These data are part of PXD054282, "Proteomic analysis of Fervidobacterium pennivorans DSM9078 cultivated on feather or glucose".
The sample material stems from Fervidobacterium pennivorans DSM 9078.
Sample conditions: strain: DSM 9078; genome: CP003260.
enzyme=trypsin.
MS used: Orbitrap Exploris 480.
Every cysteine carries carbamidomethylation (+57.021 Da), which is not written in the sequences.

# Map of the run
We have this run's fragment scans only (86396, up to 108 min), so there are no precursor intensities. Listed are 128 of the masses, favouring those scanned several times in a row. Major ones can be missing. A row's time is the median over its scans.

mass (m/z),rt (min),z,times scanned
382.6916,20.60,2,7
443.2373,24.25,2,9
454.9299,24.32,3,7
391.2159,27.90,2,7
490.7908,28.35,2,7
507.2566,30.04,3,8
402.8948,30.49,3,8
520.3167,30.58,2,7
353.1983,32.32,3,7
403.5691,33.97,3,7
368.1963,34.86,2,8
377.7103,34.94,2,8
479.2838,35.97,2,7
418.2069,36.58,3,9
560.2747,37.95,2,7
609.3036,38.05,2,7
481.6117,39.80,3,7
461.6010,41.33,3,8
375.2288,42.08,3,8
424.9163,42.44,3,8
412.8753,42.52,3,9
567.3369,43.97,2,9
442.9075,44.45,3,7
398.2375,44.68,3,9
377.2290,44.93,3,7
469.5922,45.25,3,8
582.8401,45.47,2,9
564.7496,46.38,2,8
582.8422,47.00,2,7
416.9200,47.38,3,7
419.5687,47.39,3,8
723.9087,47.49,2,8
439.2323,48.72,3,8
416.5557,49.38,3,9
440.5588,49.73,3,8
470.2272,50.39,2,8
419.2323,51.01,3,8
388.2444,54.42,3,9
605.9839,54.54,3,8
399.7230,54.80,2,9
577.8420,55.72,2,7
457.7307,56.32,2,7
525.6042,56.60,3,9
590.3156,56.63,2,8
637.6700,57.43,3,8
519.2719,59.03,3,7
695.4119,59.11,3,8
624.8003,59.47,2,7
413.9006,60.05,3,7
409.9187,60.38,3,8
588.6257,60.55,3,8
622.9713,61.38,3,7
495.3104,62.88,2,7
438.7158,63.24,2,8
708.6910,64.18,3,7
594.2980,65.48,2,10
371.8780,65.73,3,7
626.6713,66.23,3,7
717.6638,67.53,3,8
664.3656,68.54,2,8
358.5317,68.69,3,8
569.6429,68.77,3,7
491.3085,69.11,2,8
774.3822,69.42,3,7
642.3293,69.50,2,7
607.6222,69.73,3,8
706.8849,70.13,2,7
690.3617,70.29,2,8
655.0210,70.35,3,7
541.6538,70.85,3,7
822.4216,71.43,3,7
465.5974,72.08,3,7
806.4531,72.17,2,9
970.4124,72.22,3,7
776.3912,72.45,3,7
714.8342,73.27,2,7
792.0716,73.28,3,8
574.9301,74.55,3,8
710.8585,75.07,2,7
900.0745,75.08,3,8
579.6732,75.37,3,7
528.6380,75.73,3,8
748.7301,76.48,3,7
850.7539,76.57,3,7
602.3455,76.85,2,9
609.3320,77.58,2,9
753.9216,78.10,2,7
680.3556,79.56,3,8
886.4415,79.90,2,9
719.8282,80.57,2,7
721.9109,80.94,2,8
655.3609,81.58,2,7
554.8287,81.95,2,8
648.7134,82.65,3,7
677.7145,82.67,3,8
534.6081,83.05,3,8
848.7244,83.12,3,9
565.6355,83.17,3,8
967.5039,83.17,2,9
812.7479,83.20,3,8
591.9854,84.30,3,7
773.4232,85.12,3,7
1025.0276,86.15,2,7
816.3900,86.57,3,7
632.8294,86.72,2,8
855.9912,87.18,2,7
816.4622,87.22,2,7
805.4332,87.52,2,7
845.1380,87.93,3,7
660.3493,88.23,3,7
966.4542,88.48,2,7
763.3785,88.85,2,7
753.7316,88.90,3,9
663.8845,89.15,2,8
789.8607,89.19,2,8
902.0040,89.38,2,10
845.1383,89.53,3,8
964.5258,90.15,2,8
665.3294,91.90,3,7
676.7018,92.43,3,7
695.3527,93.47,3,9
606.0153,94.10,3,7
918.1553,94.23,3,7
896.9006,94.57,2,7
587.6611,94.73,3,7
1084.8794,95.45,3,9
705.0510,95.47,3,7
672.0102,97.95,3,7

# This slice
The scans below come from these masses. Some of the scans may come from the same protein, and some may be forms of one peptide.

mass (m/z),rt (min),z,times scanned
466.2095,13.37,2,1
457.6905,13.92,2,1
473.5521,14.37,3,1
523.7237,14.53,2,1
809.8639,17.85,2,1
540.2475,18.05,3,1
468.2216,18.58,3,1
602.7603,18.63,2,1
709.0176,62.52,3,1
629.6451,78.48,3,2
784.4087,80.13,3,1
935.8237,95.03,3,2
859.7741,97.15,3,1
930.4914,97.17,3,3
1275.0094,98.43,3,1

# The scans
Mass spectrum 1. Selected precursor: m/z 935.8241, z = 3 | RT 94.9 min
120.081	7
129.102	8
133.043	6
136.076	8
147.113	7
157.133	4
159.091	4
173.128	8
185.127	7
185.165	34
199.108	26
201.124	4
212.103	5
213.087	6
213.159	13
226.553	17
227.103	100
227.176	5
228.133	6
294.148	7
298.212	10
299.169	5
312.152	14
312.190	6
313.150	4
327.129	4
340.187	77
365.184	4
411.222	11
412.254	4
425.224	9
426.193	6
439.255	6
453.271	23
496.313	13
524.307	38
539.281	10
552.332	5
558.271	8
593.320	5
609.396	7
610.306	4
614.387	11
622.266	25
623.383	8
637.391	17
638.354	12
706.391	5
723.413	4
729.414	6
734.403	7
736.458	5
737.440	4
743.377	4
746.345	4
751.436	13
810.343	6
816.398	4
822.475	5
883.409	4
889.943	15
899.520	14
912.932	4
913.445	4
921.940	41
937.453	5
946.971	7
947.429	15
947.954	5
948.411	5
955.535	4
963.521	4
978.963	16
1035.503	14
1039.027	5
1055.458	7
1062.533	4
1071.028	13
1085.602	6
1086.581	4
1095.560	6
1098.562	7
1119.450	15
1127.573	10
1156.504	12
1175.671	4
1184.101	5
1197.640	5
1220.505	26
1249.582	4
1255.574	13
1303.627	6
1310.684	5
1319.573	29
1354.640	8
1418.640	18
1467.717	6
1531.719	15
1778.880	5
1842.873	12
ID: VIPEILALNPDVLVVTGDHSTPCAM[Oxidation]K
Assignment confidence: 50%
Alternative assignments: VLPEILALNPDVLVVTGDHSTPCAM[Oxidation]K - 50%
I/L variants: identical fragment masses.
From: Probable 2,3-bisphosphoglycerate-independent phosphoglycerate mutase (apgM, H9UC07)
Interpreted peaks for the first candidate:
| m/z | ion |
|---|---|
| 147.113 | y(1) |
| 294.148 | y(2) |
| 365.184 | y(3) |
| 622.266 | y(5) |
| 810.343 | y(7) |
| 1119.450 | y(10) |
| 1220.505 | y(11) |
| 1319.573 | y(12) |
| 1418.640 | y(13) |
| 1531.719 | y(14) |
| 1842.873 | y(17) |
| 921.940 | y(17)^2 |
| 978.963 | y(18)^2 |
| 1035.503 | y(19)^2 |
| 1071.028 | y(20)^2 |
| 1127.573 | y(21)^2 |
| 1184.101 | y(22)^2 |
| 213.159 | b(2) |
| 439.255 | b(4) |
| 552.332 | b(5) |
| 736.458 | b(7) |
| 1175.671 | b(11) |
| 129.102 | y(1)-H2O |
| 558.271 | y(5)-CH4SO |
| 883.409 | y(8)-CH4SO |
| 1055.458 | y(10)-CH4SO |
| 1156.504 | y(11)-CH4SO |
| 1255.574 | y(12)-CH4SO |
| 1354.640 | y(13)-CH4SO |
| 1467.717 | y(14)-CH4SO |
| 1778.880 | y(17)-CH4SO |
| 889.943 | y(17)-CH4SO^2 |
| 912.932 | y(17)-H2O^2 |
| 1039.027 | y(20)-CH4SO^2 |
| 1095.560 | y(21)-CH4SO^2 |
| 185.165 | a(2) |
| 298.212 | int(ILA) |
| 299.169 | int(ALN) |
| 327.129 | int(NPD) |
| 340.187 | int(IPE) |
| 412.254 | int(LALN) |
| 453.271 | int(IPEI) |
| 524.307 | int(PEILA) |
| 637.391 | int(PEILAL) |
| 133.043 | imm. C(cam) |

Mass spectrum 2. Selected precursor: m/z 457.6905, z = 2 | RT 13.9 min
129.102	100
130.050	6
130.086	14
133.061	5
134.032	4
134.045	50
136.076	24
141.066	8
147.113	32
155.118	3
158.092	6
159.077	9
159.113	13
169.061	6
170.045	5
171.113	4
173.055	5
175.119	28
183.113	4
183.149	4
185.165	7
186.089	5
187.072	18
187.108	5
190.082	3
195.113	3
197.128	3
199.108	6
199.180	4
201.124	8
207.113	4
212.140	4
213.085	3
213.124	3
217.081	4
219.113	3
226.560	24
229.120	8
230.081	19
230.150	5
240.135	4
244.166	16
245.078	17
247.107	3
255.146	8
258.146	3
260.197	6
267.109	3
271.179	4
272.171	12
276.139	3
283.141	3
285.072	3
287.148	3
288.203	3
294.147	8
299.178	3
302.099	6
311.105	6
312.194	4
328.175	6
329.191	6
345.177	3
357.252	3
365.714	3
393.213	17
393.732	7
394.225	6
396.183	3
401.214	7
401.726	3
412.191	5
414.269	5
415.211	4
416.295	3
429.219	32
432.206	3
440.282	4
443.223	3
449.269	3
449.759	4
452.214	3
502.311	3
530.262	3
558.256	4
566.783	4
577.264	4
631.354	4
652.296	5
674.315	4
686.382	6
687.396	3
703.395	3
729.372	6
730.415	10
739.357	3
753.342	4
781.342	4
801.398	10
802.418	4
ID: KTDSYGED
Assignment confidence: 95%
From: Probable 2,3-bisphosphoglycerate-independent phosphoglycerate mutase (apgM, H9UC07)
Interpreted peaks:
| m/z | ion |
|---|---|
| 134.045 | y(1) |
| 230.150 | b(2) |
| 345.177 | b(3) |
| 432.206 | b(4) |
| 652.296 | b(6) |
| 781.342 | b(7) |
| 245.078 | y(2)-H2O |
| 302.099 | y(3)-H2O |
| 212.140 | b(2)-H2O |
| 213.124 | b(2)-NH3 |
| 577.264 | b(5)-H2O |
| 753.342 | a(7) |
| 136.076 | imm. Y |

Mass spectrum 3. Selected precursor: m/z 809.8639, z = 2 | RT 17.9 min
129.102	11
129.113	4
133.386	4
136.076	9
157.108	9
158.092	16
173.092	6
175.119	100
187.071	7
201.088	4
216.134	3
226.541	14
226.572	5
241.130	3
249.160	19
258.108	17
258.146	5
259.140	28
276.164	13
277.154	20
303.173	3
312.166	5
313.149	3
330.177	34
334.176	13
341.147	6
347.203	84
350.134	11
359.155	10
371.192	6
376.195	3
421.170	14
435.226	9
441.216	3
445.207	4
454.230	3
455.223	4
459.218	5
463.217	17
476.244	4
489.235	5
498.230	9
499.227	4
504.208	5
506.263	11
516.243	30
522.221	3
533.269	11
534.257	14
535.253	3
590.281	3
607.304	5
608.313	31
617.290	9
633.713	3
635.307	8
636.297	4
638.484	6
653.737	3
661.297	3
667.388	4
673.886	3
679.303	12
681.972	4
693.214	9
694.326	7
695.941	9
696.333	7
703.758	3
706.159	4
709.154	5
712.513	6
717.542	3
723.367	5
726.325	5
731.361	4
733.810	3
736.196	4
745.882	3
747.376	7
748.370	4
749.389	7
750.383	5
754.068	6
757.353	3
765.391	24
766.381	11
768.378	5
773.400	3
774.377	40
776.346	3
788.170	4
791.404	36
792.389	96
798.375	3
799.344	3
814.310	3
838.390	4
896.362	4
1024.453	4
ID: KTDSYGEDGKFDEK
Assignment confidence: 60%
From: Probable 2,3-bisphosphoglycerate-independent phosphoglycerate mutase (apgM, H9UC07), if the peptide is right
Interpreted peaks:
| m/z | ion |
|---|---|
| 723.367 | y(6) |
| 838.390 | y(7) |
| 1024.453 | y(9) |
| 896.362 | b(8) |
| 129.102 | y(1)-H2O |
| 258.146 | y(2)-H2O |
| 136.076 | imm. Y |

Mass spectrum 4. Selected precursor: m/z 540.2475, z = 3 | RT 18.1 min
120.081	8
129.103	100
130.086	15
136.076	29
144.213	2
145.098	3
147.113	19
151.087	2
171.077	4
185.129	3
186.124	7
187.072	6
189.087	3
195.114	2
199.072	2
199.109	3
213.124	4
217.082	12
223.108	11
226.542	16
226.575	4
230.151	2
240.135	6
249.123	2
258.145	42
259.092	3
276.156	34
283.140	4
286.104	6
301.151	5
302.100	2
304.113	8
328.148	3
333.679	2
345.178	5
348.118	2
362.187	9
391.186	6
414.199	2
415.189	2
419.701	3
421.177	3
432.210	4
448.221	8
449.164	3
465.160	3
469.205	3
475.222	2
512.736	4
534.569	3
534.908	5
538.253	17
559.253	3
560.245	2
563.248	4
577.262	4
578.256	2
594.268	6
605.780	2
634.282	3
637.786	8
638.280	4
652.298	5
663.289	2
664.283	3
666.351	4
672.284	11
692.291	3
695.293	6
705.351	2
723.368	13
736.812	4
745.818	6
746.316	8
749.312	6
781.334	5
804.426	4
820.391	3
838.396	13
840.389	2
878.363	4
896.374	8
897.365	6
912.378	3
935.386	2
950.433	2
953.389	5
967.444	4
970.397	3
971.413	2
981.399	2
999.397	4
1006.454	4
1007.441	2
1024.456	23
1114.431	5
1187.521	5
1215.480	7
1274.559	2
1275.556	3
Relative to scan 2, the neutral mass is about 704.35 Da heavier. The peaks in common include that scan's b(2), b(3), b(4), b(6) and b(7). Moved by the same mass: scan 2's y(1) to 838.396 (y(7) here).
ID: KTDSYGEDGKFDEK
Assignment confidence: 99%
From: Probable 2,3-bisphosphoglycerate-independent phosphoglycerate mutase (apgM, H9UC07)
Interpreted peaks:
| m/z | ion |
|---|---|
| 147.113 | y(1) |
| 276.156 | y(2) |
| 391.186 | y(3) |
| 538.253 | y(4) |
| 666.351 | y(5) |
| 333.679 | y(5)^2 |
| 723.368 | y(6) |
| 362.187 | y(6)^2 |
| 838.396 | y(7) |
| 419.701 | y(7)^2 |
| 967.444 | y(8) |
| 1024.456 | y(9) |
| 512.736 | y(9)^2 |
| 1187.521 | y(10) |
| 594.268 | y(10)^2 |
| 1274.559 | y(11) |
| 637.786 | y(11)^2 |
| 695.293 | y(12)^2 |
| 745.818 | y(13)^2 |
| 230.151 | b(2) |
| 345.178 | b(3) |
| 432.210 | b(4) |
| 652.298 | b(6) |
| 781.334 | b(7) |
| 896.374 | b(8) |
| 953.389 | b(9) |
| 672.284 | b(12)^2 |
| 736.812 | b(13)^2 |
| 129.103 | y(1)-H2O |
| 130.086 | y(1)-NH3 |
| 258.145 | y(2)-H2O |
| 705.351 | y(6)-H2O |
| 820.391 | y(7)-H2O |
| 475.222 | y(8)-H2O^2 |
| 1006.454 | y(9)-H2O |
| 1007.441 | y(9)-NH3 |
| 213.124 | b(2)-NH3 |
| 328.148 | b(3)-NH3 |
| 414.199 | b(4)-H2O |
| 415.189 | b(4)-NH3 |
| 577.262 | b(5)-H2O |
| 578.256 | b(5)-NH3 |
| 634.282 | b(6)-H2O |
| 878.363 | b(8)-H2O |
| 935.386 | b(9)-H2O |
| 605.780 | b(11)-H2O^2 |
| 663.289 | b(12)-H2O^2 |
| 534.569 | p-NH3^3 |
| 186.124 | int(GK) |
| 187.072 | int(GE) |
| 189.087 | int(TD-CO) |
| 199.072 | int(TD-H2O) |
| 217.082 | int(TD) |
| 286.104 | int(TDS-H2O) |
| 301.151 | int(DGK) |
| 302.100 | int(GED) |
| 304.113 | int(TDS) |
| 448.221 | int(DGKF) |
| 465.160 | int(YGED) |
| 120.081 | imm. F |
| 136.076 | imm. Y |
| 534.908 | p-NH3^3+i |
| 746.316 | y(13)^2+i |
| 1275.556 | y(11)+i |

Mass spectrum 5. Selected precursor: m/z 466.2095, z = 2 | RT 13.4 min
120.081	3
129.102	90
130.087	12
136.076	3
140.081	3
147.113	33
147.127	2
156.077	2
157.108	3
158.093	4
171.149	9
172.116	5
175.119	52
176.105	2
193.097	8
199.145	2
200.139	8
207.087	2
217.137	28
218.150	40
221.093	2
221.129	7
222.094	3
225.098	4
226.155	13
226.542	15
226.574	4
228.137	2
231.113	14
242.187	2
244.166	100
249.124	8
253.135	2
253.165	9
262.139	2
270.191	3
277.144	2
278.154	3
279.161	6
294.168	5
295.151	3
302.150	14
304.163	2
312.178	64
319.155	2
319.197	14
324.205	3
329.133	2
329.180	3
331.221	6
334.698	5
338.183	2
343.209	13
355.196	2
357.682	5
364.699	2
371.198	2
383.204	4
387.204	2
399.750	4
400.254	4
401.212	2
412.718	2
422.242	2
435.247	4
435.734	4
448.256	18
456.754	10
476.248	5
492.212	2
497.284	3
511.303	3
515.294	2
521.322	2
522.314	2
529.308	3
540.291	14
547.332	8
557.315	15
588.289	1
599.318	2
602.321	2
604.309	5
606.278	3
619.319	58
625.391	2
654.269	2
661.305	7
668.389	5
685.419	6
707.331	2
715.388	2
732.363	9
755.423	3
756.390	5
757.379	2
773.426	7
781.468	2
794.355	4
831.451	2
ID: HSTPCAMK
Assignment confidence: 65%
From: Probable 2,3-bisphosphoglycerate-independent phosphoglycerate mutase (apgM, H9UC07), if the peptide is right
Interpreted peaks:
| m/z | ion |
|---|---|
| 147.113 | y(1) |
| 278.154 | y(2) |
| 606.278 | y(5) |
| 707.331 | y(6) |
| 794.355 | y(7) |
| 225.098 | b(2) |
| 654.269 | b(6) |
| 129.102 | y(1)-H2O |
| 130.087 | y(1)-NH3 |
| 207.087 | b(2)-H2O |

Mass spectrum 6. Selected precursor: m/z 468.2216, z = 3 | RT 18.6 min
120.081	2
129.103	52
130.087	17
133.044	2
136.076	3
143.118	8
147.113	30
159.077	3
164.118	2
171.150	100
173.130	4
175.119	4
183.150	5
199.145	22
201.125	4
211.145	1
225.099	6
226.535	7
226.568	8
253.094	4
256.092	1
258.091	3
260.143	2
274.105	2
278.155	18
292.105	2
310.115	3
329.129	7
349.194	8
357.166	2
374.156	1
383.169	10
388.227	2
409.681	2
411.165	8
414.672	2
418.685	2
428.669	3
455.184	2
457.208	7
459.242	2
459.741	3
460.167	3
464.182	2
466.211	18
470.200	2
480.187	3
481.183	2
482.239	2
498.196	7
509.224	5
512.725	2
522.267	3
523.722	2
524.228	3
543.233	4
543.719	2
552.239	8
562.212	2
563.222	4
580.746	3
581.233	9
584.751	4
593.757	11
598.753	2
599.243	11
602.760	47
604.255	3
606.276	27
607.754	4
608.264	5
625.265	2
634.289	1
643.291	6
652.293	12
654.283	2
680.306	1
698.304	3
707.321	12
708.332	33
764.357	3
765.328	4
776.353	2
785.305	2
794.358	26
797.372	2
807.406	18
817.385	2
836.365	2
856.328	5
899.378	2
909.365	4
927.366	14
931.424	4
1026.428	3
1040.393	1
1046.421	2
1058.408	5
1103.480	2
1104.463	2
ID: VVTGDHSTPCAMK
Assignment confidence: 99%
From: Probable 2,3-bisphosphoglycerate-independent phosphoglycerate mutase (apgM, H9UC07)
Interpreted peaks:
| m/z | ion |
|---|---|
| 147.113 | y(1) |
| 278.155 | y(2) |
| 349.194 | y(3) |
| 509.224 | y(4) |
| 606.276 | y(5) |
| 707.321 | y(6) |
| 794.358 | y(7) |
| 931.424 | y(8) |
| 466.211 | y(8)^2 |
| 1046.421 | y(9) |
| 523.722 | y(9)^2 |
| 1103.480 | y(10) |
| 552.239 | y(10)^2 |
| 602.760 | y(11)^2 |
| 652.293 | y(12)^2 |
| 199.145 | b(2) |
| 797.372 | b(8) |
| 129.103 | y(1)-H2O |
| 130.087 | y(1)-NH3 |
| 260.143 | y(2)-H2O |
| 776.353 | y(7)-H2O |
| 457.208 | y(8)-H2O^2 |
| 543.233 | y(10)-H2O^2 |
| 543.719 | y(10)-NH3^2 |
| 593.757 | y(11)-H2O^2 |
| 643.291 | y(12)-H2O^2 |
| 171.150 | a(2) |
| 159.077 | int(TG) |
| 173.130 | int(VT-CO) |
| 201.125 | int(VT) |
| 225.099 | int(HS) |
| 253.094 | int(DH) |
| 256.092 | int(TGD-H2O) |
| 258.091 | int(PC) |
| 274.105 | int(TGD) |
| 310.115 | int(GDH) |
| 329.129 | int(PCA) |
| 411.165 | int(TGDH) |
| 460.167 | int(PCAM) |
| 133.044 | imm. C(cam) |

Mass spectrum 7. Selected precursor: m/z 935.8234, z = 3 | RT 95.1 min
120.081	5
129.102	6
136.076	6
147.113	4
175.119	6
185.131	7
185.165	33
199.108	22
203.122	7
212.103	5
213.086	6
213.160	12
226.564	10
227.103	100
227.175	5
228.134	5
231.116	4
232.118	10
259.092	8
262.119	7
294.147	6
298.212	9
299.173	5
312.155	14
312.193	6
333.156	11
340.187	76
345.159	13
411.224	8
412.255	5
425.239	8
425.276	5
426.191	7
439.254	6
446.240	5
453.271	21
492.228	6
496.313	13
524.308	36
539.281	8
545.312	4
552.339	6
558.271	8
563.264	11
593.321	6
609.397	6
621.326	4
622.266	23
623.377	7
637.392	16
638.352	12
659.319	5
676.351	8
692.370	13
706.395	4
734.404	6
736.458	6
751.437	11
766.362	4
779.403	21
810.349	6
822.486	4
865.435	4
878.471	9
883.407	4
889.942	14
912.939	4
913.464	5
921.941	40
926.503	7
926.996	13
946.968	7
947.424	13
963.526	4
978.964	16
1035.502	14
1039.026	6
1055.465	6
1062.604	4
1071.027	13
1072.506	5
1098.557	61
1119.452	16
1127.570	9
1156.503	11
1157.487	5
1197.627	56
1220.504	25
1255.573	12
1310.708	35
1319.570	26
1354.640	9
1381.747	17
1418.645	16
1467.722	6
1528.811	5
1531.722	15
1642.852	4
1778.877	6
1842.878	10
ID: VIPEILALNPDVLVVTGDHSTPCAM[Oxidation]K
Assignment confidence: 50%
Alternative assignments: VLPEILALNPDVLVVTGDHSTPCAM[Oxidation]K - 50%
I/L variants: identical fragment masses.
From: Probable 2,3-bisphosphoglycerate-independent phosphoglycerate mutase (apgM, H9UC07)
Interpreted peaks for the first candidate:
| m/z | ion |
|---|---|
| 147.113 | y(1) |
| 294.147 | y(2) |
| 622.266 | y(5) |
| 810.349 | y(7) |
| 1119.452 | y(10) |
| 1220.504 | y(11) |
| 1319.570 | y(12) |
| 1418.645 | y(13) |
| 1531.722 | y(14) |
| 766.362 | y(14)^2 |
| 1842.878 | y(17) |
| 921.941 | y(17)^2 |
| 978.964 | y(18)^2 |
| 1035.502 | y(19)^2 |
| 1071.027 | y(20)^2 |
| 1127.570 | y(21)^2 |
| 213.160 | b(2) |
| 439.254 | b(4) |
| 552.339 | b(5) |
| 736.458 | b(7) |
| 129.102 | y(1)-H2O |
| 558.271 | y(5)-CH4SO |
| 659.319 | y(6)-CH4SO |
| 883.407 | y(8)-CH4SO |
| 1156.503 | y(11)-CH4SO |
| 1255.573 | y(12)-CH4SO |
| 1354.640 | y(13)-CH4SO |
| 1467.722 | y(14)-CH4SO |
| 1778.877 | y(17)-CH4SO |
| 889.942 | y(17)-CH4SO^2 |
| 912.939 | y(17)-H2O^2 |
| 946.968 | y(18)-CH4SO^2 |
| 1039.026 | y(20)-CH4SO^2 |
| 185.165 | a(2) |
| 298.212 | int(ILA) |
| 299.173 | int(ALN) |
| 312.155 | int(PDV) |
| 340.187 | int(IPE) |
| 412.255 | int(LALN) |
| 425.239 | int(PDVL) |
| 453.271 | int(IPEI) |
| 524.308 | int(PEILA) |
| 623.377 | int(PDVLVV) |
| 637.392 | int(PEILAL) |

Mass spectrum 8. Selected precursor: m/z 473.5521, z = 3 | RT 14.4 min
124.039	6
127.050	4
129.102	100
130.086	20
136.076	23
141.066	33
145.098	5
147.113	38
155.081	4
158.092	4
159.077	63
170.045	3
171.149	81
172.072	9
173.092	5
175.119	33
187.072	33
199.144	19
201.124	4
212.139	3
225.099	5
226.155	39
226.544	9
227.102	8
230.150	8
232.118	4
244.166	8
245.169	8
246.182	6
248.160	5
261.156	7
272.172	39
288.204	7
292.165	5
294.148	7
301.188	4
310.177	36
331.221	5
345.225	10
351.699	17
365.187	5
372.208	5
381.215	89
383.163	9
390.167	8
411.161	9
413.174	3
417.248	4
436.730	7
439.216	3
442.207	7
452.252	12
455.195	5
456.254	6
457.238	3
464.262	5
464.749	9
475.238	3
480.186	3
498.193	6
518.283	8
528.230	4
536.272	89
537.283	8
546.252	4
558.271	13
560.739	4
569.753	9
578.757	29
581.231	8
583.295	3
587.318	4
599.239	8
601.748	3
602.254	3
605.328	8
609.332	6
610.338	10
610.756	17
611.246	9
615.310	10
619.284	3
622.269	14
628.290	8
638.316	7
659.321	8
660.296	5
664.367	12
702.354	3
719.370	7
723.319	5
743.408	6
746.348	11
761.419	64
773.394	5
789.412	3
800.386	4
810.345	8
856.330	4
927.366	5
Relative to scan 6, the neutral mass is about 15.99 Da heavier. Recurring here: scan 6's b(2) and y(1). Moved by the same mass: scan 6's y(2) to 294.148, y(3) to 365.187, y(5) to 622.269, y(6) to 723.319, y(7) to 810.345.
ID: VVTGDHSTPCAM[Oxidation]K
Assignment confidence: 90%
From: Probable 2,3-bisphosphoglycerate-independent phosphoglycerate mutase (apgM, H9UC07)
Interpreted peaks:
| m/z | ion |
|---|---|
| 147.113 | y(1) |
| 294.148 | y(2) |
| 365.187 | y(3) |
| 622.269 | y(5) |
| 723.319 | y(6) |
| 810.345 | y(7) |
| 610.756 | y(11)^2 |
| 660.296 | y(12)^2 |
| 199.144 | b(2) |
| 129.102 | y(1)-H2O |
| 130.086 | y(1)-NH3 |
| 230.150 | y(2)-CH4SO |
| 301.188 | y(3)-CH4SO |
| 558.271 | y(5)-CH4SO |
| 659.321 | y(6)-CH4SO |
| 746.348 | y(7)-CH4SO |
| 578.757 | y(11)-CH4SO^2 |
| 601.748 | y(11)-H2O^2 |
| 628.290 | y(12)-CH4SO^2 |
| 171.149 | a(2) |
| 602.254 | y(11)-H2O^2+i |

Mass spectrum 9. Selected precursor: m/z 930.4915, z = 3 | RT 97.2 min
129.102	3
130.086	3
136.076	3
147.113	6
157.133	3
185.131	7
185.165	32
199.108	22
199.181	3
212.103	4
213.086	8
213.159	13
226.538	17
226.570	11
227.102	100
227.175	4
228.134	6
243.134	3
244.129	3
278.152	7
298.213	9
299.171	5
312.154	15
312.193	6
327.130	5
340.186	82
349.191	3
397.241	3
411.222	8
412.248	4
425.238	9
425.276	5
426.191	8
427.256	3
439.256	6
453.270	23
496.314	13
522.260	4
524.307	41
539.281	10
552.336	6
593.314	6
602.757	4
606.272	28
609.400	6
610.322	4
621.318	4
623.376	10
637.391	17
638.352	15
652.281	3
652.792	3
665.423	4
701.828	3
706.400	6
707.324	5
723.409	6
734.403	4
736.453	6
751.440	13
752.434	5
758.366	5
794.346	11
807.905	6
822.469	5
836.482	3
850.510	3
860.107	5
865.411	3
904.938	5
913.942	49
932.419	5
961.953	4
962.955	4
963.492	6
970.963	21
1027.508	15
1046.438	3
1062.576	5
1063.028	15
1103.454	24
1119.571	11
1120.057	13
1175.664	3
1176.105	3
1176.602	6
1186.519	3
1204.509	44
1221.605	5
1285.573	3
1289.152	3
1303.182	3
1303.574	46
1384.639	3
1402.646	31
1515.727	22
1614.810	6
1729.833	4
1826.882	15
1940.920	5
ID: VIPEILALNPDVLVVTGDHSTPCAMK
Assignment confidence: 50%
Alternative assignments: VLPEILALNPDVLVVTGDHSTPCAMK - 50%
I/L variants: identical fragment masses.
From: Probable 2,3-bisphosphoglycerate-independent phosphoglycerate mutase (apgM, H9UC07)
Interpreted peaks for the first candidate:
| m/z | ion |
|---|---|
| 147.113 | y(1) |
| 278.152 | y(2) |
| 349.191 | y(3) |
| 606.272 | y(5) |
| 707.324 | y(6) |
| 794.346 | y(7) |
| 1046.438 | y(9) |
| 1103.454 | y(10) |
| 1204.509 | y(11) |
| 602.757 | y(11)^2 |
| 1303.574 | y(12) |
| 1402.646 | y(13) |
| 701.828 | y(13)^2 |
| 1515.727 | y(14) |
| 758.366 | y(14)^2 |
| 1614.810 | y(15) |
| 807.905 | y(15)^2 |
| 1729.833 | y(16) |
| 865.411 | y(16)^2 |
| 1826.882 | y(17) |
| 913.942 | y(17)^2 |
| 1940.920 | y(18) |
| 970.963 | y(18)^2 |
| 1027.508 | y(19)^2 |
| 1063.028 | y(20)^2 |
| 1119.571 | y(21)^2 |
| 1176.105 | y(22)^2 |
| 1289.152 | y(24)^2 |
| 213.159 | b(2) |
| 439.256 | b(4) |
| 552.336 | b(5) |
| 665.423 | b(6) |
| 736.453 | b(7) |
| 1175.664 | b(11) |
| 129.102 | y(1)-H2O |
| 130.086 | y(1)-NH3 |
| 1285.573 | y(12)-H2O |
| 1384.639 | y(13)-H2O |
| 904.938 | y(17)-H2O^2 |
| 961.953 | y(18)-H2O^2 |
| 185.165 | a(2) |
| 199.108 | int(TP) |
| 199.181 | int(IL-CO) |
| 212.103 | int(NP) |
| 213.086 | int(PD) |
| 227.102 | int(PE) |
| 227.175 | int(IL) |
| 228.134 | int(LN) |
| 243.134 | int(EI) |
| 298.213 | int(ILA) |
| 299.171 | int(ALN) |
| 312.154 | int(PDV) |
| 327.130 | int(NPD) |
| 340.186 | int(IPE) |
| 425.238 | int(PDVL) |
| 427.256 | int(EILA) |
| 453.270 | int(IPEI) |
| 524.307 | int(PEILA) |
| 623.376 | int(PDVLVV) |
| 637.391 | int(PEILAL) |
| 1176.602 | y(22)^2+i |

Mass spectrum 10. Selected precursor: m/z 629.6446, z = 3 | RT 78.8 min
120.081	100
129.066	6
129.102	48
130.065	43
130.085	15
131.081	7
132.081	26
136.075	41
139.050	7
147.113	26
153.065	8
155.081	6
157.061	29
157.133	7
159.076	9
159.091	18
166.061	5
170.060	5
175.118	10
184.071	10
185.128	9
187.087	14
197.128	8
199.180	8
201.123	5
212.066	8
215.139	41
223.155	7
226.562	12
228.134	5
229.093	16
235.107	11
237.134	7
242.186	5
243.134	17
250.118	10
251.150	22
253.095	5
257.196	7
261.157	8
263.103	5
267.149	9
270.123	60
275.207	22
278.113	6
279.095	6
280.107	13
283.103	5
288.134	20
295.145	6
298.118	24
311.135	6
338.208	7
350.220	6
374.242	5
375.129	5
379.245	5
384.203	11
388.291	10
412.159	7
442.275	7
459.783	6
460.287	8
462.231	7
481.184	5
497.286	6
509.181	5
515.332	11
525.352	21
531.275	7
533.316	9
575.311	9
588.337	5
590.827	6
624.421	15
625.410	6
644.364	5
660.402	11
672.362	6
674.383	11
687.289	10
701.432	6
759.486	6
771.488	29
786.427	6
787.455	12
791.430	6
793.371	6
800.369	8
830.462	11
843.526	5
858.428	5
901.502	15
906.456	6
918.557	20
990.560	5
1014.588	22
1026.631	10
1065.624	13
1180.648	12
ID: EWNNYDFFFVHIKK
Assignment confidence: 99%
From: Probable 2,3-bisphosphoglycerate-independent phosphoglycerate mutase (apgM, H9UC07)
Interpreted peaks:
| m/z | ion |
|---|---|
| 147.113 | y(1) |
| 275.207 | y(2) |
| 388.291 | y(3) |
| 525.352 | y(4) |
| 624.421 | y(5) |
| 771.488 | y(6) |
| 918.557 | y(7) |
| 459.783 | y(7)^2 |
| 1065.624 | y(8) |
| 533.316 | y(8)^2 |
| 1180.648 | y(9) |
| 590.827 | y(9)^2 |
| 672.362 | y(10)^2 |
| 129.102 | y(1)-H2O |
| 130.085 | y(1)-NH3 |
| 257.196 | y(2)-H2O |
| 298.118 | b(2)-H2O |
| 412.159 | b(3)-H2O |
| 288.134 | a(2) |
| 350.220 | int(VHI) |
| 379.245 | int(HIK) |
| 384.203 | int(FVH) |
| 497.286 | int(FVHI) |
| 531.275 | int(FFVH) |
| 120.081 | imm. F |
| 136.075 | imm. Y |
| 159.091 | imm. W |
Probable co-eluting peptide: EILAEIDVLNK (2+), giving b(2) 243.134, y(2) 261.157, y(3) 374.242, y(5) 588.337, y(7) 830.462, y(8) 901.502, y(9) 1014.588

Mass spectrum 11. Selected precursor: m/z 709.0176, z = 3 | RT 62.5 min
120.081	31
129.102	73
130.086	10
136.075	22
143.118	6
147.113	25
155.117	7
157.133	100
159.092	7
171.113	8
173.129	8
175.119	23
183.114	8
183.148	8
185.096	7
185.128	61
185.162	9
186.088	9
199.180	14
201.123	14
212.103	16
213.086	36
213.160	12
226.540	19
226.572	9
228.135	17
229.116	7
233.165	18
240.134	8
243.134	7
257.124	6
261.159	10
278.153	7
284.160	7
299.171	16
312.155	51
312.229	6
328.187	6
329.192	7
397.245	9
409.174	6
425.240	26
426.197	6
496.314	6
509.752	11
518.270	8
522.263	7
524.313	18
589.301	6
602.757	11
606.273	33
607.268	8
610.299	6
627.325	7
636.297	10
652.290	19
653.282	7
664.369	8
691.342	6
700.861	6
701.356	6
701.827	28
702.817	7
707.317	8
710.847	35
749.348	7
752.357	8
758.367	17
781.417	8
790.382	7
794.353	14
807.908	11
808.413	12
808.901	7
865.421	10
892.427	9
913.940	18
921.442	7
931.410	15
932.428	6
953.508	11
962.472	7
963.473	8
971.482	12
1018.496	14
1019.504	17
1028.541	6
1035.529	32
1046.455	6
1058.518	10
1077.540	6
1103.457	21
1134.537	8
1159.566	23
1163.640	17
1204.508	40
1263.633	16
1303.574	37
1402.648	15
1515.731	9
Against scan 6, the neutral mass is about 722.39 Da heavier. Recurring here: that scan's y(2), y(5), y(6), y(7), y(8), y(10), y(11)^2 and y(12)^2.
ID: ALNPDVLVVTGDHSTPCAMK
Assignment confidence: 99%
From: Probable 2,3-bisphosphoglycerate-independent phosphoglycerate mutase (apgM, H9UC07)
Interpreted peaks:
| m/z | ion |
|---|---|
| 147.113 | y(1) |
| 278.153 | y(2) |
| 606.273 | y(5) |
| 707.317 | y(6) |
| 794.353 | y(7) |
| 931.410 | y(8) |
| 1103.457 | y(10) |
| 1204.508 | y(11) |
| 602.757 | y(11)^2 |
| 1303.574 | y(12) |
| 652.290 | y(12)^2 |
| 1402.648 | y(13) |
| 701.827 | y(13)^2 |
| 1515.731 | y(14) |
| 758.367 | y(14)^2 |
| 807.908 | y(15)^2 |
| 865.421 | y(16)^2 |
| 913.940 | y(17)^2 |
| 185.128 | b(2) |
| 299.171 | b(3) |
| 129.102 | y(1)-H2O |
| 130.086 | y(1)-NH3 |
| 1018.496 | y(19)-H2O^2 |
| 700.861 | b(14)-H2O^2 |
| 701.356 | b(14)-NH3^2 |
| 157.133 | a(2) |
| 312.155 | int(PDV) |
| 312.229 | int(VLV) |
| 328.187 | int(DVL) |
| 425.240 | int(PDVL) |
| 426.197 | int(NPDV) |
| 808.413 | y(15)^2+i |

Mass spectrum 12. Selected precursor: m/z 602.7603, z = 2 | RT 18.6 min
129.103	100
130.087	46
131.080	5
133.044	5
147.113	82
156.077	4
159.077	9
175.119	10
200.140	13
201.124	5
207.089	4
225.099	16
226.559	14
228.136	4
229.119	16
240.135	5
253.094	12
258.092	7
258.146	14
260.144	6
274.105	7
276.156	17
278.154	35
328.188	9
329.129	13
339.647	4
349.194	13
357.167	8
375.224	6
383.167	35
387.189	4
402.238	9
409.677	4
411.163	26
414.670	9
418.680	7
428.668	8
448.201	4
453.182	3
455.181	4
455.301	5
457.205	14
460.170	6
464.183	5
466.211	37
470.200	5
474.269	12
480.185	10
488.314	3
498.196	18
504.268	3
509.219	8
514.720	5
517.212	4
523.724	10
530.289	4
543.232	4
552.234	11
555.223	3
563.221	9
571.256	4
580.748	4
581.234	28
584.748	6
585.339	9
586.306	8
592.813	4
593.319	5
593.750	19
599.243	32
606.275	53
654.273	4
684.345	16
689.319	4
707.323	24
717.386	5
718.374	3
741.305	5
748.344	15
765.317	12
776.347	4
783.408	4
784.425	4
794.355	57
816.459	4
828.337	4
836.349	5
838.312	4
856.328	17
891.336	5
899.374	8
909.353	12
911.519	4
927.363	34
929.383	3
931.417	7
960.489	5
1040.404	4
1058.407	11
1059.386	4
Against scan 6, the neutral mass is about 198.14 Da lighter. Shared peaks include that scan's y(4), y(5), y(6), y(7), y(8), y(8)^2, y(9)^2 and y(10)^2. Shifted by that mass: that scan's b(8) to 599.243 (b(6) here).
ID: TGDHSTPCAMK
Assignment confidence: 99%
From: Probable 2,3-bisphosphoglycerate-independent phosphoglycerate mutase (apgM, H9UC07)
Interpreted peaks:
| m/z | ion |
|---|---|
| 147.113 | y(1) |
| 278.154 | y(2) |
| 349.194 | y(3) |
| 509.219 | y(4) |
| 606.275 | y(5) |
| 707.323 | y(6) |
| 794.355 | y(7) |
| 931.417 | y(8) |
| 466.211 | y(8)^2 |
| 523.724 | y(9)^2 |
| 552.234 | y(10)^2 |
| 159.077 | b(2) |
| 274.105 | b(3) |
| 411.163 | b(4) |
| 498.196 | b(5) |
| 599.243 | b(6) |
| 856.328 | b(8) |
| 428.668 | b(8)^2 |
| 927.363 | b(9) |
| 464.183 | b(9)^2 |
| 1058.407 | b(10) |
| 129.103 | y(1)-H2O |
| 130.087 | y(1)-NH3 |
| 260.144 | y(2)-H2O |
| 689.319 | y(6)-H2O |
| 776.347 | y(7)-H2O |
| 457.205 | y(8)-H2O^2 |
| 514.720 | y(9)-H2O^2 |
| 543.232 | y(10)-H2O^2 |
| 480.185 | b(5)-H2O |
| 581.234 | b(6)-H2O |
| 339.647 | b(7)-H2O^2 |
| 838.312 | b(8)-H2O |
| 909.353 | b(9)-H2O |
| 455.181 | b(9)-H2O^2 |
| 1040.404 | b(10)-H2O |
| 131.080 | a(2) |
| 383.167 | a(4) |
| 470.200 | a(5) |
| 828.337 | a(8) |
| 899.374 | a(9) |
| 593.750 | p-H2O^2 |
| 207.089 | int(HS-H2O) |
| 225.099 | int(HS) |
| 253.094 | int(DH) |
| 258.092 | int(PC) |
| 329.129 | int(PCA) |
| 460.170 | int(PCAM) |
| 133.044 | imm. C(cam) |

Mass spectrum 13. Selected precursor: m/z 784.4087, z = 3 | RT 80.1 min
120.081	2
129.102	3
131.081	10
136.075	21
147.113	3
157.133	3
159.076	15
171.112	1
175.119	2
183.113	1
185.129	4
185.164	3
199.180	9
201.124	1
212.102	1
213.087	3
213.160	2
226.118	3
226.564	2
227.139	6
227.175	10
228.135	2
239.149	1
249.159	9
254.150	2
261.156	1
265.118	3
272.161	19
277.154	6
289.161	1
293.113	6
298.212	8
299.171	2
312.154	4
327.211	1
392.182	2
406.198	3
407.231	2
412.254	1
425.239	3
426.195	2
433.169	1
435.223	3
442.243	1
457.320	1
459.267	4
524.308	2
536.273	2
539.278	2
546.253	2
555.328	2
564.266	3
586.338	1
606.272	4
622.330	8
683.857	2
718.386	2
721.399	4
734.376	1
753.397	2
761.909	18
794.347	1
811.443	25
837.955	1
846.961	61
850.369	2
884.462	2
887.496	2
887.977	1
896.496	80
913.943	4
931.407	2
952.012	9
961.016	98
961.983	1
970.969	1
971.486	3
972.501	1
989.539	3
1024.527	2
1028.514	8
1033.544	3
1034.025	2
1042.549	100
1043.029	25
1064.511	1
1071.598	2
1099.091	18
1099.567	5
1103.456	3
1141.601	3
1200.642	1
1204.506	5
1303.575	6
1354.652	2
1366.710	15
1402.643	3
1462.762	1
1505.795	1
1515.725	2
Compared with scan 11, the neutral mass is about 226.17 Da heavier. Shared peaks include that scan's y(7), y(8), y(10), y(11), y(12), y(13), y(14) and y(17)^2.
ID: ILALNPDVLVVTGDHSTPCAMK
Assignment confidence: 90%
From: Probable 2,3-bisphosphoglycerate-independent phosphoglycerate mutase (apgM, H9UC07)
Interpreted peaks:
| m/z | ion |
|---|---|
| 147.113 | y(1) |
| 606.272 | y(5) |
| 794.347 | y(7) |
| 931.407 | y(8) |
| 1103.456 | y(10) |
| 1204.506 | y(11) |
| 1303.575 | y(12) |
| 1402.643 | y(13) |
| 1515.725 | y(14) |
| 913.943 | y(17)^2 |
| 970.969 | y(18)^2 |
| 227.175 | b(2) |
| 298.212 | b(3) |
| 129.102 | y(1)-H2O |
| 199.180 | a(2) |

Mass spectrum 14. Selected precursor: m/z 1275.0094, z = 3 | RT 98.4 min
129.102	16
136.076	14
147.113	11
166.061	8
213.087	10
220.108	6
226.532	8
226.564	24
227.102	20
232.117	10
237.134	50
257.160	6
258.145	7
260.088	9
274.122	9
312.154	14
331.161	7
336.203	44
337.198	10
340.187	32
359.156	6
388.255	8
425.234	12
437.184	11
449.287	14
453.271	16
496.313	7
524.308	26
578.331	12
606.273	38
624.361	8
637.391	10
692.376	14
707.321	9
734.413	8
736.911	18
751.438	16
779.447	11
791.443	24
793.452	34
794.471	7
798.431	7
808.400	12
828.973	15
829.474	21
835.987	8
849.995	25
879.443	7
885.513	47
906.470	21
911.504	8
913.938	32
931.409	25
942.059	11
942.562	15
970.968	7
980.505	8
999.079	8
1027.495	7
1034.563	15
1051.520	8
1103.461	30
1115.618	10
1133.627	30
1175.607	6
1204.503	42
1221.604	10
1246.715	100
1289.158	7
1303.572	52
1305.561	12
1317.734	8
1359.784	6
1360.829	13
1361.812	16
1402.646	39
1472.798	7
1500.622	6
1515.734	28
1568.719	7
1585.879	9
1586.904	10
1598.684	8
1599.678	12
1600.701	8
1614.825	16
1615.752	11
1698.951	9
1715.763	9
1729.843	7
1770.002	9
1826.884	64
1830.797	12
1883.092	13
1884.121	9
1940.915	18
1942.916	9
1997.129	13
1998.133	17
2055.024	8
ID: VHVIENVDKVIPEILALNPDVLVVTGDHSTPCAMK
Assignment confidence: 50%
Alternative assignments: VHVIENVDKVLPEILALNPDVLVVTGDHSTPCAMK - 50%
I/L variants: identical fragment masses.
From: Probable 2,3-bisphosphoglycerate-independent phosphoglycerate mutase (apgM, H9UC07)
Interpreted peaks for the first candidate:
| m/z | ion |
|---|---|
| 147.113 | y(1) |
| 606.273 | y(5) |
| 707.321 | y(6) |
| 931.409 | y(8) |
| 1103.461 | y(10) |
| 1204.503 | y(11) |
| 1303.572 | y(12) |
| 1402.646 | y(13) |
| 1515.734 | y(14) |
| 1614.825 | y(15) |
| 1729.843 | y(16) |
| 1826.884 | y(17) |
| 913.938 | y(17)^2 |
| 1940.915 | y(18) |
| 970.968 | y(18)^2 |
| 1027.495 | y(19)^2 |
| 1289.158 | y(24)^2 |
| 237.134 | b(2) |
| 336.203 | b(3) |
| 449.287 | b(4) |
| 578.331 | b(5) |
| 692.376 | b(6) |
| 791.443 | b(7) |
| 906.470 | b(8) |
| 1034.563 | b(9) |
| 1133.627 | b(10) |
| 1246.715 | b(11) |
| 1472.798 | b(13) |
| 736.911 | b(13)^2 |
| 1585.879 | b(14) |
| 793.452 | b(14)^2 |
| 1698.951 | b(15) |
| 849.995 | b(15)^2 |
| 1770.002 | b(16) |
| 885.513 | b(16)^2 |
| 1883.092 | b(17) |
| 942.059 | b(17)^2 |
| 1997.129 | b(18) |
| 999.079 | b(18)^2 |
| 129.102 | y(1)-H2O |
| 1115.618 | b(10)-H2O |
| 213.087 | int(PD) |
| 227.102 | int(PE) |
| 258.145 | int(VTG) |
| 312.154 | int(PDV) |
| 340.187 | int(IPE) |
| 453.271 | int(IPEI) |
| 524.308 | int(PEILA) |
| 637.391 | int(PEILAL) |
| 942.562 | b(17)^2+i |
| 1998.133 | b(18)+i |

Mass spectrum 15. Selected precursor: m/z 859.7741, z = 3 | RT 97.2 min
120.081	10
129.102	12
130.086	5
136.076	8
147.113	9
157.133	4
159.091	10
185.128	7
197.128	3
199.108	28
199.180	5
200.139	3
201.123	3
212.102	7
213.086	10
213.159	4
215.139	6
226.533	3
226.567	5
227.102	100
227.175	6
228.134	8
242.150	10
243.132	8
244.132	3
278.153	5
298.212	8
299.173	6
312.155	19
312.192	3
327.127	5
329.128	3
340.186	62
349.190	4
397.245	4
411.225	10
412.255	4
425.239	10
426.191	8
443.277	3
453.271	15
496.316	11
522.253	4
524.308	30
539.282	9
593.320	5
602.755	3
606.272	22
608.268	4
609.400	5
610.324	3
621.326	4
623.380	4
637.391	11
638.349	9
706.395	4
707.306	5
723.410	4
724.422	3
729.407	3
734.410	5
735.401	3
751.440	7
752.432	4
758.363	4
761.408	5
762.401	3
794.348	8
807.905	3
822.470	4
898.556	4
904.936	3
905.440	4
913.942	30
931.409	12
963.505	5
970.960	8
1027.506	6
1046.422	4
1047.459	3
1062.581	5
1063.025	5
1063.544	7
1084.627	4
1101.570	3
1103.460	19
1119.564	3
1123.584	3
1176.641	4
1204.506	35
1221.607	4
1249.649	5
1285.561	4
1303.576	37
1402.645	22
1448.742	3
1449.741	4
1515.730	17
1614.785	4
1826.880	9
Compared with scan 13, this peptide measures about 226.10 Da heavier. The peaks in common include scan 13's y(8), y(10), y(11), y(12), y(13), y(14), y(17)^2 and y(18)^2. Shifted by that mass: scan 13's b(2) to 453.271 (b(4) here), b(3) to 524.308 (b(5) here).
ID: PEILALNPDVLVVTGDHSTPCAMK
Assignment confidence: 99%
From: Probable 2,3-bisphosphoglycerate-independent phosphoglycerate mutase (apgM, H9UC07)
Interpreted peaks:
| m/z | ion |
|---|---|
| 147.113 | y(1) |
| 278.153 | y(2) |
| 349.190 | y(3) |
| 606.272 | y(5) |
| 794.348 | y(7) |
| 931.409 | y(8) |
| 1103.460 | y(10) |
| 1204.506 | y(11) |
| 602.755 | y(11)^2 |
| 1303.576 | y(12) |
| 1402.645 | y(13) |
| 1515.730 | y(14) |
| 758.363 | y(14)^2 |
| 1614.785 | y(15) |
| 807.905 | y(15)^2 |
| 1826.880 | y(17) |
| 913.942 | y(17)^2 |
| 970.960 | y(18)^2 |
| 1027.506 | y(19)^2 |
| 1063.025 | y(20)^2 |
| 1119.564 | y(21)^2 |
| 227.102 | b(2) |
| 340.186 | b(3) |
| 453.271 | b(4) |
| 524.308 | b(5) |
| 637.391 | b(6) |
| 751.440 | b(7) |
| 963.505 | b(9) |
| 1062.581 | b(10) |
| 129.102 | y(1)-H2O |
| 130.086 | y(1)-NH3 |
| 1285.561 | y(12)-H2O |
| 904.936 | y(17)-H2O^2 |
| 734.410 | b(7)-NH3 |
| 199.108 | a(2) |
| 312.192 | a(3) |
| 496.316 | a(5) |
| 609.400 | a(6) |
| 157.133 | int(LA-CO) |
| 185.128 | int(LA) |
| 199.180 | int(IL-CO) |
| 200.139 | int(LN-CO) |
| 201.123 | int(VT) |
| 212.102 | int(NP) |
| 213.086 | int(PD) |
| 213.159 | int(VL) |
| 215.139 | int(EI-CO) |
| 227.175 | int(IL) |
| 228.134 | int(LN) |
| 243.132 | int(EI) |
| 298.212 | int(ILA) |
| 299.173 | int(ALN) |
| 312.155 | int(PDV) |
| 327.127 | int(NPD) |
| 329.128 | int(PCA) |
| 412.255 | int(LALN) |
| 425.239 | int(PDVL) |
| 905.440 | y(17)-H2O^2+i |

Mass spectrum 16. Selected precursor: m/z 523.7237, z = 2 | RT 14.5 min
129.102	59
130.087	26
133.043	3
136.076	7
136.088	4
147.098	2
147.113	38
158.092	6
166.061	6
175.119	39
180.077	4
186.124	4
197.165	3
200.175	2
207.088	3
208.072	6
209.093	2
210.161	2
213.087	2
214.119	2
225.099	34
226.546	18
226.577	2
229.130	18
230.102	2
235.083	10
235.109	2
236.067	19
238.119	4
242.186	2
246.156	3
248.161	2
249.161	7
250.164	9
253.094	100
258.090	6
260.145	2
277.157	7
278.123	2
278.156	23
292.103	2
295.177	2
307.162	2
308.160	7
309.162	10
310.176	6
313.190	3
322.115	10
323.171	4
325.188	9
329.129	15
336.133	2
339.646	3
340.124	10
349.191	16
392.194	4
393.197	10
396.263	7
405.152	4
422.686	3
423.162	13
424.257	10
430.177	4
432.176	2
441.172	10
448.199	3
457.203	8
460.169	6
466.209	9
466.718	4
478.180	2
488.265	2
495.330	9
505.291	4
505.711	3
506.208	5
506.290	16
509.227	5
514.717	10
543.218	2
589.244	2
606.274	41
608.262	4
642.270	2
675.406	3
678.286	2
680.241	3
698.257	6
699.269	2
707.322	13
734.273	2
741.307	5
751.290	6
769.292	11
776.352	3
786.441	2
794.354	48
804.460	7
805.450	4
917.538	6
Against scan 12, the neutral mass is about 158.07 Da lighter. The peaks in common include scan 12's y(1), y(2), y(3), y(4), y(5), y(6), y(7) and y(8)^2. Shifted by that mass: that scan's b(4) to 253.094 (b(2) here), b(5) to 340.124 (b(3) here), b(6) to 441.172 (b(4) here), b(8) to 698.257 (b(6) here), b(9) to 769.292 (b(7) here).
ID: DHSTPCAMK
Assignment confidence: 99%
From: Probable 2,3-bisphosphoglycerate-independent phosphoglycerate mutase (apgM, H9UC07)
Interpreted peaks:
| m/z | ion |
|---|---|
| 147.113 | y(1) |
| 278.156 | y(2) |
| 349.191 | y(3) |
| 509.227 | y(4) |
| 606.274 | y(5) |
| 707.322 | y(6) |
| 794.354 | y(7) |
| 466.209 | y(8)^2 |
| 253.094 | b(2) |
| 340.124 | b(3) |
| 441.172 | b(4) |
| 698.257 | b(6) |
| 769.292 | b(7) |
| 129.102 | y(1)-H2O |
| 130.087 | y(1)-NH3 |
| 260.145 | y(2)-H2O |
| 589.244 | y(5)-NH3 |
| 457.203 | y(8)-H2O^2 |
| 235.083 | b(2)-H2O |
| 322.115 | b(3)-H2O |
| 423.162 | b(4)-H2O |
| 680.241 | b(6)-H2O |
| 751.290 | b(7)-H2O |
| 225.099 | a(2) |
| 514.717 | p-H2O^2 |
| 258.090 | int(PC) |
| 329.129 | int(PCA) |
| 430.177 | int(TPCA) |
| 460.169 | int(PCAM) |
| 133.043 | imm. C(cam) |

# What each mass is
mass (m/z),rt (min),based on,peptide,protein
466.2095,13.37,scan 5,HSTPCAMK (uncertain),"apgM, if the peptide is right"
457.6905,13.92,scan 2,KTDSYGED,apgM
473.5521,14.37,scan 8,VVTGDHSTPCAM[Oxidation]K,apgM
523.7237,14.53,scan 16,DHSTPCAMK,apgM
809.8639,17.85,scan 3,KTDSYGEDGKFDEK (uncertain),"apgM, if the peptide is right"
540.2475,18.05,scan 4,KTDSYGEDGKFDEK,apgM
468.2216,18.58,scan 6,VVTGDHSTPCAMK,apgM
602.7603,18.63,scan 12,TGDHSTPCAMK,apgM
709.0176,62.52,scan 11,ALNPDVLVVTGDHSTPCAMK,apgM
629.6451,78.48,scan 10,EWNNYDFFFVHIKK,apgM
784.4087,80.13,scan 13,ILALNPDVLVVTGDHSTPCAMK,apgM
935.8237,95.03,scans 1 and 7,VIPEILALNPDVLVVTGDHSTPCAM[Oxidation]K (I or L uncertain),apgM
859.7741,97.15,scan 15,PEILALNPDVLVVTGDHSTPCAMK,apgM
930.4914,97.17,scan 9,VIPEILALNPDVLVVTGDHSTPCAMK (I or L uncertain),apgM
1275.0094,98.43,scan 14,VHVIENVDKVIPEILALNPDVLVVTGDHSTPCAMK (I or L uncertain),apgM

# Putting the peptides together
- Scans 1, 2, 4, 6, 7, 8, 9, 10, 11, 12, 13, 14, 15 and 16: 11 peptides of Probable 2,3-bisphosphoglycerate-independent phosphoglycerate mutase (apgM, H9UC07). These scans cover residues 284-345 of its 403 residues. Scans 3 and 5 may belong here too.